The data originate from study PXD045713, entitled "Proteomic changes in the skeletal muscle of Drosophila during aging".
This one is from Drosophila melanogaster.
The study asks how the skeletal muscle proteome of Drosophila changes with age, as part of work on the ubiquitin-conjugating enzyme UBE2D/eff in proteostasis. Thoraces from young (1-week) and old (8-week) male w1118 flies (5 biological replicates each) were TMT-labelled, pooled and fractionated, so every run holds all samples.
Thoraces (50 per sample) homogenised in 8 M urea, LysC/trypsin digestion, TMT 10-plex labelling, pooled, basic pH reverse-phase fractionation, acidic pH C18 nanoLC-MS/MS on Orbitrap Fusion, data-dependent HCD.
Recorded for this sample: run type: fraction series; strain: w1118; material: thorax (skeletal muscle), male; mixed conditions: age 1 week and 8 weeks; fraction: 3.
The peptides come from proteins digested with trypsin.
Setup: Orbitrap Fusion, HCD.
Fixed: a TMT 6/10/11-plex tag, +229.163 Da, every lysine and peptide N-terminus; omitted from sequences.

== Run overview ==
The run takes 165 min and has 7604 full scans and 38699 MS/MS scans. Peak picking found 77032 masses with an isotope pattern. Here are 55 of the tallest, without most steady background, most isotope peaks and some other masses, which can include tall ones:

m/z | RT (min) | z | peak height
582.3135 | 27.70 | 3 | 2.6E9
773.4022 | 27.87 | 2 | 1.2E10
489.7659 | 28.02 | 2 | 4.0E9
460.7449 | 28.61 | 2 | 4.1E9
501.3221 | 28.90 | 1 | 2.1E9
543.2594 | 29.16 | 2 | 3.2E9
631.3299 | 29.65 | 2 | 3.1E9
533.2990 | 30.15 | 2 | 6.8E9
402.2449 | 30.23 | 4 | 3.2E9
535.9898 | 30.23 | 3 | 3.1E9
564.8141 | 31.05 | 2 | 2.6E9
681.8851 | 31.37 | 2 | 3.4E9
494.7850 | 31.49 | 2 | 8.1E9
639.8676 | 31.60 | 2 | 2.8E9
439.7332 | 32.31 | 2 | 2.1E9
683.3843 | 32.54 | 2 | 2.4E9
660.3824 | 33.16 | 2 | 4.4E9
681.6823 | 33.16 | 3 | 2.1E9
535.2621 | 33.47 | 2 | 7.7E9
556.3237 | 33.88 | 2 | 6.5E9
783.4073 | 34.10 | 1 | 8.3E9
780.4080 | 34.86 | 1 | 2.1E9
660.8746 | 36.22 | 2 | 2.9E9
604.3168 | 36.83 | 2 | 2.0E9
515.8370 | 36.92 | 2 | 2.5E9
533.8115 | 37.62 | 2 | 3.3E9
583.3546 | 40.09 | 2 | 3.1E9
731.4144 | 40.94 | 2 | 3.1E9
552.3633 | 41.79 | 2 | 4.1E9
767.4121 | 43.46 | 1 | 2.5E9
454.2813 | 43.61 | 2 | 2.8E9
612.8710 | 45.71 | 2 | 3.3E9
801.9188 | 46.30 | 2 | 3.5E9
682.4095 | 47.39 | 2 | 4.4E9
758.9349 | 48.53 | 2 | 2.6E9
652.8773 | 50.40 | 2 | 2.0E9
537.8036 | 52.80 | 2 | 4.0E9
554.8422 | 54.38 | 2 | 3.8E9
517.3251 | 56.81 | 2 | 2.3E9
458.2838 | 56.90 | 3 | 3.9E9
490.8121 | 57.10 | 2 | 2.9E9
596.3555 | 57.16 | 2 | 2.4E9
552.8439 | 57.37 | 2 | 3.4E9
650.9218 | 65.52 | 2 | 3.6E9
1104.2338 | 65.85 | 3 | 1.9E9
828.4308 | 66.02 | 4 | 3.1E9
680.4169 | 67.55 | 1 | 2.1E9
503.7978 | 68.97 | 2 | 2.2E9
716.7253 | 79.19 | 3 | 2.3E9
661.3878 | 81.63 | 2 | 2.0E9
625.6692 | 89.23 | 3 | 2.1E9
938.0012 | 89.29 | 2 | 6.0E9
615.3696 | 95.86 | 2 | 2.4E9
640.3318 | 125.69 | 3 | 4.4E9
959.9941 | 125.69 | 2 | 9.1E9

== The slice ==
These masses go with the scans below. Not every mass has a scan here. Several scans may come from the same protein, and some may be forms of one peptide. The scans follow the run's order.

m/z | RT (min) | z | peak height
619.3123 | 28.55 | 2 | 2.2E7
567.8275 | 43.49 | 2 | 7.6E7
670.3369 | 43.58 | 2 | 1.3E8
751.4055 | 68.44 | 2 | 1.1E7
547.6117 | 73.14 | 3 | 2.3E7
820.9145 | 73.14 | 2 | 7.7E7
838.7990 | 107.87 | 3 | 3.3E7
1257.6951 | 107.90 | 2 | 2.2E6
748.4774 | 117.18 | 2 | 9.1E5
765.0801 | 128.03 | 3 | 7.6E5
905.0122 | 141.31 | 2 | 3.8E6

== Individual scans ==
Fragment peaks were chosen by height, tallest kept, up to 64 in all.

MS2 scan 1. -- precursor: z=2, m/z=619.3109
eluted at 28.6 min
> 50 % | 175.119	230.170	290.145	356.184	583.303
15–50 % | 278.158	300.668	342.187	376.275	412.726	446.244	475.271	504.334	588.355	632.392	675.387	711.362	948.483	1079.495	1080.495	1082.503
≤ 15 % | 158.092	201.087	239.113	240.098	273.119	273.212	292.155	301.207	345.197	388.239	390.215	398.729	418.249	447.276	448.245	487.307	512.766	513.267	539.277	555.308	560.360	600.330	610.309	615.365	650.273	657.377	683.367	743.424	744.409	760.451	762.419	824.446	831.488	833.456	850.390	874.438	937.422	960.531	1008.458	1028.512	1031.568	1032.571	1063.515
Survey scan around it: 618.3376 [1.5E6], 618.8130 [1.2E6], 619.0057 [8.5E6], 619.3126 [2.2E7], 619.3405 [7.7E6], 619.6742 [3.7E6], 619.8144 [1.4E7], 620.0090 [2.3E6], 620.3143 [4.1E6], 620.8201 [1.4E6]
Assignments: 290.145 [y2], 175.119 [y1], 230.170 [cleaved tag], 948.483 [b8], 475.271 [b3], 588.355 [b4], 675.387 [b5], 301.207 [b1], 937.422 [y9], 273.212 [a1], 762.419 [b6], 1063.515 [b9], 273.119 [y2-NH3], 388.239 [b2], 610.309 [p-H2O²⁺], 560.360 [a4], 158.092 [y1-NH3], 833.456 [b7], 744.409 [b6-H2O], 650.273 [y6], 850.390 [y8], 657.377 [b5-H2O], 447.276 [a3]
Likeliest peptide: ASSLSSADDR
Posterior probability: 99%
Protein: CAP, isoform R (CAP, Q966V0)
Probable second peptide in the scan: DTHQIAEAQQQK, charge 3, m/z 619.01; its peaks: 376.275 [y1], 446.244 [b2], 504.334 [y2], 583.303 [b3], 632.392 [y3], 711.362 [b4], 760.451 [y4], 824.446 [b5], 831.488 [y5], 960.531 [y6], 1031.568 [y7]

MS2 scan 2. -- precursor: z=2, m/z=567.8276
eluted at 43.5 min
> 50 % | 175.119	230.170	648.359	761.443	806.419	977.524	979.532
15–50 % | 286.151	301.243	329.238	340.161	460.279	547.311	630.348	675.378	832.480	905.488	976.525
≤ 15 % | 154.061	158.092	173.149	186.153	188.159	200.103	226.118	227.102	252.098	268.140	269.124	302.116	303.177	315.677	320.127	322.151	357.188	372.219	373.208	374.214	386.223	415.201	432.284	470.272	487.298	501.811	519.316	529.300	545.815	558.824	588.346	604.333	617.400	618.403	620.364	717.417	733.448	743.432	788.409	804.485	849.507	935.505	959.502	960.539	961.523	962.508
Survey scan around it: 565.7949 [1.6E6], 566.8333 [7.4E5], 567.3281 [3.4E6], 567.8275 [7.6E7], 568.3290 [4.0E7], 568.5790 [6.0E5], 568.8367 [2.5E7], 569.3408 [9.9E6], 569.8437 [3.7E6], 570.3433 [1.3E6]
Assignments: 230.170 [cleaved tag], 648.359 [b4], 175.119 [y1], 806.419 [y7], 761.443 [b5], 832.480 [b6], 329.238 [b1], 301.243 [a1], 630.348 [b4-H2O], 547.311 [b3], 286.151 [y2-NH3], 460.279 [b2], 675.378 [y6], 743.432 [b5-H2O], 357.188 [y3-NH3], 733.448 [a5], 158.092 [y1-NH3], 620.364 [a4], 200.103 [AQ internal], 558.824 [p-H2O²⁺], 374.214 [y3], 588.346 [y5], 487.298 [y4], 303.177 [y2], 960.539 [b7], 529.300 [b3-H2O], 302.116 [MST-H2O internal], 470.272 [y4-NH3], 519.316 [a3], 804.485 [a6], 432.284 [a2], 373.208 [STLA internal], 788.409 [y7-H2O], 320.127 [MST internal]
Likeliest peptide: VMSTLAQR
Posterior probability: 99%
Protein: GH07286p (Dmel\CG13850, Q9VD14)

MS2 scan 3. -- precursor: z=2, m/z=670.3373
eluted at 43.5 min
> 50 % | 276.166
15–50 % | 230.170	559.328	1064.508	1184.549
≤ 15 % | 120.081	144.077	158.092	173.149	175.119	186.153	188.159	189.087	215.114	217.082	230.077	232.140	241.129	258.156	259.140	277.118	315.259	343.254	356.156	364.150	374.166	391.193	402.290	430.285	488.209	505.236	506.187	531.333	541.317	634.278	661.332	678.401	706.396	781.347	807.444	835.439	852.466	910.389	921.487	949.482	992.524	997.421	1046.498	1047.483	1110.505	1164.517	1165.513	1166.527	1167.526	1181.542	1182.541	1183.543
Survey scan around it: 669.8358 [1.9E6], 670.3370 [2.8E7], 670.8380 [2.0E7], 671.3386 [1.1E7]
Assignments: 276.166 [y2], 230.170 [cleaved tag], 1064.508 [b7], 559.328 [b3], 175.119 [y1], 343.254 [b1], 315.259 [a1], 997.421 [y8], 706.396 [b4], 835.439 [b5], 259.140 [y2-NH3], 430.285 [b2], 505.236 [y4], 781.347 [y6], 531.333 [a3], 158.092 [y1-NH3], 949.482 [b6], 678.401 [a4], 807.444 [a5], 120.081 [imm. F], 217.082 [SE internal], 488.209 [y4-NH3], 258.156 [y2-H2O], 910.389 [y7], 277.118 [EF internal], 1047.483 [b7-NH3], 661.332 [p-H2O²⁺], 374.166 [y3-NH3], 391.193 [y3], 364.150 [SEF internal], 541.317 [b3-H2O], 1046.498 [b7-H2O], 634.278 [y5], 506.187 [FEND internal], 230.077 [ND internal], 402.290 [a2], 921.487 [a6], 189.087 [SE-CO internal]
Likeliest peptide: ISEFENDTR
Posterior probability: 99%
Protein: GH07286p (Dmel\CG13850, Q9VD14)

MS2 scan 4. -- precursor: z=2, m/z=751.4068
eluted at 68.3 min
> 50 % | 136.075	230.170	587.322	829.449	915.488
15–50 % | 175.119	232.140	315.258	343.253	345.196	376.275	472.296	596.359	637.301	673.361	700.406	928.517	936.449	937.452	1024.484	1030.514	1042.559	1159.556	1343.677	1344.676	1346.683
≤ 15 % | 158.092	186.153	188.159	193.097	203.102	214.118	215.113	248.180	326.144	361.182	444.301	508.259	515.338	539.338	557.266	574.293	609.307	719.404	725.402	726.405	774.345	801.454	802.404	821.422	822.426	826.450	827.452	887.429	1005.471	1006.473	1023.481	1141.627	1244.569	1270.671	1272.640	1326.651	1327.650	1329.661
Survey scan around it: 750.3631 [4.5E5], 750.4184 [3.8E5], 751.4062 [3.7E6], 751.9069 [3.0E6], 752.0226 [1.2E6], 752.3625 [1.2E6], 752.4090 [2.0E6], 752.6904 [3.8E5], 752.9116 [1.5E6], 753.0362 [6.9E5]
Assignments: 230.170 [cleaved tag], 587.322 [b3], 829.449 [b5], 915.488 [y8], 232.140 [y2], 1042.559 [b7], 928.517 [b6], 1159.556 [y10], 343.253 [b1], 700.406 [b4], 673.361 [y6], 175.119 [y1], 315.258 [a1], 1030.514 [y9], 472.296 [b2], 802.404 [y7], 158.092 [y1-NH3], 214.118 [VN internal], 801.454 [a5], 557.266 [y5-NH3], 1270.671 [b9], 1141.627 [b8], 574.293 [y5], 215.113 [y2-NH3], 361.182 [y3], 444.301 [a2]
Likeliest peptide: LEDIEVNVEGR
Posterior probability: 99%
Protein: RH35908p (Q6AWQ7)

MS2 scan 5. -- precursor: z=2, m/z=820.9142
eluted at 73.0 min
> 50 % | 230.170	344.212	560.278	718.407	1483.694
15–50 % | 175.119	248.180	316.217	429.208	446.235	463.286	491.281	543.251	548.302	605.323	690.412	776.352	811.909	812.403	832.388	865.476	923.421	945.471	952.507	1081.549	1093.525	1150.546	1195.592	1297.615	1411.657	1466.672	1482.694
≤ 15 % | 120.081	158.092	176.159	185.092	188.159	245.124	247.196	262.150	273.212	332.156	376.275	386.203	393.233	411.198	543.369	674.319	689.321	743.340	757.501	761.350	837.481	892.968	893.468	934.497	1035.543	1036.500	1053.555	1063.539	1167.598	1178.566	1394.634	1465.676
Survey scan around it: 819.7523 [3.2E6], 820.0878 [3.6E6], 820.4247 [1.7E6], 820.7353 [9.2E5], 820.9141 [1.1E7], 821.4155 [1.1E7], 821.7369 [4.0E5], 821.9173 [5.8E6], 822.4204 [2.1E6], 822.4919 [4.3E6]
Assignments: 230.170 [cleaved tag], 344.212 [b1], 718.407 [b5], 560.278 [y5], 1150.546 [y11], 446.235 [y4], 429.208 [y4-NH3], 605.323 [b4], 1195.592 [b9], 1297.615 [y12], 865.476 [b6], 175.119 [y1], 812.403 [p-NH3²⁺], 1081.549 [b8], 463.286 [a2], 690.412 [a5], 543.251 [y5-NH3], 316.217 [a1], 491.281 [b2], 952.507 [b7], 923.421 [y8], 811.909 [p-H2O²⁺], 548.302 [b3], 776.352 [y7], 1093.525 [y10], 1053.555 [a8], 120.081 [imm. F], 837.481 [a6], 245.124 [y2-NH3], 158.092 [y1-NH3], 1167.598 [a9], 262.150 [y2], 689.321 [y6], 1063.539 [b8-H2O], 934.497 [b7-H2O], 1036.500 [y9], 332.156 [y3-NH3], 185.092 [PS internal], 1178.566 [b9-NH3]
Likeliest peptide: NFGGLFSENPSSR
Posterior probability: 99%
Protein: MIP27349p1 (CG32521-RA, H0RN65)

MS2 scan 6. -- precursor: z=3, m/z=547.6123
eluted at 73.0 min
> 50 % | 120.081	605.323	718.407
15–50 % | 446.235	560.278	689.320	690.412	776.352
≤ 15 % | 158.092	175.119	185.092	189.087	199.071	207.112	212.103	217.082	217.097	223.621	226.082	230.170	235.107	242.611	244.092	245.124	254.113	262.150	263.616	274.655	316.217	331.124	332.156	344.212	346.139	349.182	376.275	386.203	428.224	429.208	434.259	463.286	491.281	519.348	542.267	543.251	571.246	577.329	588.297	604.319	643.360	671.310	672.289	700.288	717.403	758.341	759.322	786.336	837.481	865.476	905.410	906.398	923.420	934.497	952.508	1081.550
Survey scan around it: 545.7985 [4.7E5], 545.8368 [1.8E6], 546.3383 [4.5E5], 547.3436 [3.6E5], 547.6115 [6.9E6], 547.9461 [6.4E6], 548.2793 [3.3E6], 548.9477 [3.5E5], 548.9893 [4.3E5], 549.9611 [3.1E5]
The same neutral mass as scan 5, at another charge and at about the same time. Recurring here: scan 5's b8, y1, y2, y4, y5, y6, y7 and y8.
Assignments: 605.323 [b4], 718.407 [b5], 120.081 [imm. F], 446.235 [y4], 776.352 [y7], 690.412 [a5], 560.278 [y5], 689.320 [y6], 923.420 [y8], 344.212 [b1], 429.208 [y4-NH3], 577.329 [a4], 865.476 [b6], 491.281 [b2], 175.119 [y1], 230.170 [cleaved tag], 349.182 [y3], 543.251 [y5-NH3], 223.621 [y4²⁺], 217.082 [SE internal], 934.497 [b7-H2O], 837.481 [a6], 189.087 [SE-CO internal], 671.310 [y6-H2O], 463.286 [a2], 217.097 [FS-H2O internal], 758.341 [y7-H2O], 207.112 [FS-CO internal], 952.508 [b7], 428.224 [y4-H2O], 235.107 [FS internal], 262.150 [y2], 759.322 [y7-NH3], 905.410 [y8-H2O], 245.124 [y2-NH3], 199.071 [SE-H2O internal], 158.092 [y1-NH3], 226.082 [EN-H2O internal], 542.267 [y5-H2O], 332.156 [y3-NH3], 331.124 [SEN internal], 1081.550 [b8], 185.092 [PS internal], 672.289 [y6-NH3], 906.398 [y8-NH3], 316.217 [a1], 212.103 [NP internal], 588.297 [b4-NH3], 244.092 [EN internal]
Likeliest peptide: NFGGLFSENPSSR
Posterior probability: 99%
Protein: MIP27349p1 (CG32521-RA, H0RN65)

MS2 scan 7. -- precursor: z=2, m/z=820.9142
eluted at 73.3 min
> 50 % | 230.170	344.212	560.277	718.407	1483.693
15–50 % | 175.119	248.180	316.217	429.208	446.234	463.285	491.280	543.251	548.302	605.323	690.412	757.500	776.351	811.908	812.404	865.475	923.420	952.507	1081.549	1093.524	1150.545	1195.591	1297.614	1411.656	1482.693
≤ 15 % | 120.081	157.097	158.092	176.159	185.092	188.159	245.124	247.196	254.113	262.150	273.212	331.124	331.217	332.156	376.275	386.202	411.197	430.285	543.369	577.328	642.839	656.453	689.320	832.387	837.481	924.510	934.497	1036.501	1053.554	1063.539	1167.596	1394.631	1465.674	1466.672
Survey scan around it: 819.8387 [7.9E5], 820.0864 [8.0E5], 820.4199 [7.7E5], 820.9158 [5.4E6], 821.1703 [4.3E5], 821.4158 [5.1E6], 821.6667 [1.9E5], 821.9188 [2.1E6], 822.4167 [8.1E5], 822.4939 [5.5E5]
Same precursor as scan 5 and at about the same time. The peaks in common include that scan's y5, y6, y7, y8, y9, y10, y11 and y12.
Assignments: 230.170 [cleaved tag], 344.212 [b1], 718.407 [b5], 560.277 [y5], 1150.545 [y11], 605.323 [b4], 446.234 [y4], 1195.591 [b9], 865.475 [b6], 429.208 [y4-NH3], 1297.614 [y12], 175.119 [y1], 812.404 [p-NH3²⁺], 1081.549 [b8], 463.285 [a2], 316.217 [a1], 491.280 [b2], 690.412 [a5], 952.507 [b7], 543.251 [y5-NH3], 923.420 [y8], 811.908 [p-H2O²⁺], 1093.524 [y10], 776.351 [y7], 548.302 [b3], 120.081 [imm. F], 1053.554 [a8], 837.481 [a6], 158.092 [y1-NH3], 262.150 [y2], 245.124 [y2-NH3], 689.320 [y6], 934.497 [b7-H2O], 1167.596 [a9], 332.156 [y3-NH3], 1036.501 [y9], 185.092 [PS internal], 1063.539 [b8-H2O], 924.510 [a7], 157.097 [PS-CO internal], 331.124 [SEN internal], 577.328 [a4]
Likeliest peptide: NFGGLFSENPSSR
Posterior probability: 99%
Protein: MIP27349p1 (CG32521-RA, H0RN65)

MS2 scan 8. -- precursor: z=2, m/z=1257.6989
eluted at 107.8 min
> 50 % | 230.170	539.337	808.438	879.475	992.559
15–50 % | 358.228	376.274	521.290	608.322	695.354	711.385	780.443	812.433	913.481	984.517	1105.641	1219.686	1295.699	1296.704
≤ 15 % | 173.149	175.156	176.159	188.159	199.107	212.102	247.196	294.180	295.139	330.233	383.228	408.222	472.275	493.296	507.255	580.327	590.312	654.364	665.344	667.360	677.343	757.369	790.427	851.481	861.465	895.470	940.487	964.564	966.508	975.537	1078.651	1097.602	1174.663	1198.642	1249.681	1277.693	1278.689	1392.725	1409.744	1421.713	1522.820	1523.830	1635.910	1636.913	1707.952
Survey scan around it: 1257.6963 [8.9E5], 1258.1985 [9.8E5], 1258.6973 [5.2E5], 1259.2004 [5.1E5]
Assignments: 879.475 [b6], 539.337 [y2], 992.559 [b7], 808.438 [b5], 230.170 [cleaved tag], 695.354 [b4], 358.228 [b1], 1296.704 [y10 M+1], 984.517 [y7], 1295.699 [y10], 608.322 [b3], 1105.641 [b8], 376.274 [y1], 521.290 [b2], 711.385 [y4], 1219.686 [b9], 780.443 [a5], 913.481 [y6], 812.433 [y5], 330.233 [a1], 1409.744 [y11], 677.343 [b4-H2O], 790.427 [b5-H2O], 667.360 [a4], 1097.602 [y8], 964.564 [a7], 851.481 [a6], 493.296 [a2], 654.364 [y3], 580.327 [a3], 1523.830 [y12 M+1], 1522.820 [y12], 1198.642 [y9], 1278.689 [y10-H2O M+1], 199.107 [PT internal], 1636.913 [y13 M+1], 212.102 [NP internal], 1277.693 [y10-H2O], 861.465 [b6-H2O], 966.508 [y7-H2O], 590.312 [b3-H2O], 895.470 [y6-H2O], 1392.725 [y11-NH3], 975.537 [b7-NH3], 1635.910 [y13], 383.228 [PTIA internal]
Likeliest peptide: QYSSLALINPTIATTGDYK
Posterior probability: 99%
Protein: GH04238p (Dmel\CG5597, Q9W1H6)

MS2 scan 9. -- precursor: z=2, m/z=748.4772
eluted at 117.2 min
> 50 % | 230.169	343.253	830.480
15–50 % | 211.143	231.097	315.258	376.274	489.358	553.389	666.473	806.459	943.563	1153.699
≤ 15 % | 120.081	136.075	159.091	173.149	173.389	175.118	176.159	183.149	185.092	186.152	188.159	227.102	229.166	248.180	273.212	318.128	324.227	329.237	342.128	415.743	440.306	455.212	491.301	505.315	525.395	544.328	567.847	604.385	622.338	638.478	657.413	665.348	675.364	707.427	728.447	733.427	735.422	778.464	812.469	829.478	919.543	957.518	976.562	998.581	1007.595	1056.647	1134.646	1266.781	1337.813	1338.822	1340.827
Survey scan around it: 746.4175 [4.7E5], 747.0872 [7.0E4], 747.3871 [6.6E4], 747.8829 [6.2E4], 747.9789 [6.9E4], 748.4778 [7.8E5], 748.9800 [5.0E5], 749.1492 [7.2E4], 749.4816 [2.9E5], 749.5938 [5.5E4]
Assignments: 230.169 [cleaved tag], 830.480 [y5], 343.253 [b1], 315.258 [a1], 1153.699 [y8], 489.358 [y2], 376.274 [y1], 553.389 [b3], 666.473 [b4], 211.143 [PL internal], 943.563 [y6], 604.385 [y3], 183.149 [PL-CO internal], 638.478 [a4], 1007.595 [b7], 525.395 [a3], 440.306 [b2], 324.227 [PLL internal], 342.128 [PED internal], 415.743 [y5²⁺], 733.427 [y4], 455.212 [LPED internal], 665.348 [PLLPED internal], 1056.647 [y7], 227.102 [PE internal], 812.469 [y5-H2O]
Likeliest peptide: LPLLPEDLK
Posterior probability: 99%
Protein: N-acetylgalactosaminyltransferase 6 (Pgant6, Q6WV16)

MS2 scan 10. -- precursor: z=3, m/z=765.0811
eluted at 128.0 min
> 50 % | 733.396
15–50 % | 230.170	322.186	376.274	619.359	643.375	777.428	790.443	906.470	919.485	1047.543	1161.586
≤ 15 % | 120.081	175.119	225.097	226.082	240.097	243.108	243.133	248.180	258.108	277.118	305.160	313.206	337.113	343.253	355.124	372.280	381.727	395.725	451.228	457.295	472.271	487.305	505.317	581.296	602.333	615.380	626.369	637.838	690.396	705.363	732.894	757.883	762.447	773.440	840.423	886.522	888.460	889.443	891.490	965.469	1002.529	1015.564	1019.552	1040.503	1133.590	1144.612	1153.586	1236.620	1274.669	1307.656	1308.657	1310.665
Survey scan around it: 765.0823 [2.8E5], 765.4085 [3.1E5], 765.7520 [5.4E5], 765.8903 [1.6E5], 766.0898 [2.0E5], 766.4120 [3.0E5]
Assignments: 790.443 [b4], 230.170 [cleaved tag], 919.485 [b5], 643.375 [b3], 376.274 [y1], 1161.586 [b7], 777.428 [y5], 619.359 [y3], 906.470 [y6], 1047.543 [b6], 120.081 [imm. F], 457.295 [b2], 1019.552 [y7], 690.396 [y4], 505.317 [y2], 615.380 [a3], 240.097 [EQ-H2O internal], 343.253 [b1], 888.460 [y6-H2O], 243.108 [QN internal], 762.447 [a4], 1274.669 [b8], 1133.590 [a7], 602.333 [y3-NH3], 487.305 [y2-H2O], 889.443 [y6-NH3], 891.490 [a5], 243.133 [LE internal], 277.118 [FE internal], 1002.529 [y7-NH3], 258.108 [EQ internal]
Likeliest peptide: LNWFEQNLLESANEK
Posterior probability: 99%
Protein: MIP05618p (Sytalpha, C0HDP4)

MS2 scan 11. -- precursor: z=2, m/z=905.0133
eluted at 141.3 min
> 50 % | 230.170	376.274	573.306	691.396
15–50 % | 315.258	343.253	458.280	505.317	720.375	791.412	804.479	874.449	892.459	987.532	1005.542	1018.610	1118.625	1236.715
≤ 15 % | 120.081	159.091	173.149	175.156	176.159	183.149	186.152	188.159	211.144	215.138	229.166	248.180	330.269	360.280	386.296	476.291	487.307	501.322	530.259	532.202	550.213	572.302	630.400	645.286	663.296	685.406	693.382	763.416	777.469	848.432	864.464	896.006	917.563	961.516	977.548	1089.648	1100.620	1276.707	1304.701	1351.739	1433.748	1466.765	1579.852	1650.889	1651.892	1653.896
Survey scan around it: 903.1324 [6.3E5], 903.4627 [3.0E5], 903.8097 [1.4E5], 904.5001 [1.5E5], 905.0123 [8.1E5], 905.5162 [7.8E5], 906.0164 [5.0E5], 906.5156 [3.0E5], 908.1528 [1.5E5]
Assignments: 230.170 [cleaved tag], 573.306 [b3], 376.274 [y1], 691.396 [y3], 892.459 [b6], 1005.542 [b7], 1118.625 [b8], 458.280 [b2], 791.412 [b5], 505.317 [y2], 804.479 [y4], 720.375 [b4], 874.449 [b6-H2O], 987.532 [b7-H2O], 343.253 [b1], 315.258 [a1], 1018.610 [y6], 1236.715 [y8], 917.563 [y5], 977.548 [a7], 1089.648 [y7], 763.416 [a5], 1351.739 [y9], 1433.748 [b10], 1304.701 [b9], 159.091 [imm. W], 864.464 [a6], 1466.765 [y10], 120.081 [imm. F], 896.006 [p-H2O²⁺], 215.138 [TL internal], 487.307 [y2-H2O], 1276.707 [a9], 1100.620 [b8-H2O]
Likeliest peptide: LDDFATLLWEK
Posterior probability: 99%
Protein: Atlastin (atl, Q9VC57)

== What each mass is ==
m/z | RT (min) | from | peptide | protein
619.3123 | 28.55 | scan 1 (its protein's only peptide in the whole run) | ASSLSSADDR | CAP (rests on one peptide)
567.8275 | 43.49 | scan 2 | VMSTLAQR | GH07286p (Q9VD14)
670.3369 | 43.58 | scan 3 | ISEFENDTR | GH07286p (Q9VD14)
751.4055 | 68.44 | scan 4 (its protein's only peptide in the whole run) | LEDIEVNVEGR | RH35908p (Q6AWQ7) (rests on one peptide)
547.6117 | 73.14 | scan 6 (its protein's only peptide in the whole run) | NFGGLFSENPSSR | MIP27349p1 (H0RN65) (rests on one peptide)
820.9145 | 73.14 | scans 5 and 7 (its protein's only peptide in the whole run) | NFGGLFSENPSSR | MIP27349p1 (H0RN65) (rests on one peptide)
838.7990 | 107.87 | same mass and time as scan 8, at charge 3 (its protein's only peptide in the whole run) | QYSSLALINPTIATTGDYK | GH04238p (Q9W1H6) (rests on one peptide)
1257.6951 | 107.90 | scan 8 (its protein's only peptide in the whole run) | QYSSLALINPTIATTGDYK | GH04238p (Q9W1H6) (rests on one peptide)
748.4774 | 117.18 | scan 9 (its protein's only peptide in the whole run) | LPLLPEDLK | Pgant6 (rests on one peptide)
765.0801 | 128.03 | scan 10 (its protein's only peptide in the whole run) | LNWFEQNLLESANEK | Sytalpha (rests on one peptide)
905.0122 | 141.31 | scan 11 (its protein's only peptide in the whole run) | LDDFATLLWEK | atl (rests on one peptide)

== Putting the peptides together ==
- Scans 2 and 3: 2 peptides of GH07286p (Dmel\CG13850, Q9VD14). These scans cover residues 133-141 and 208-215 of its 564 residues.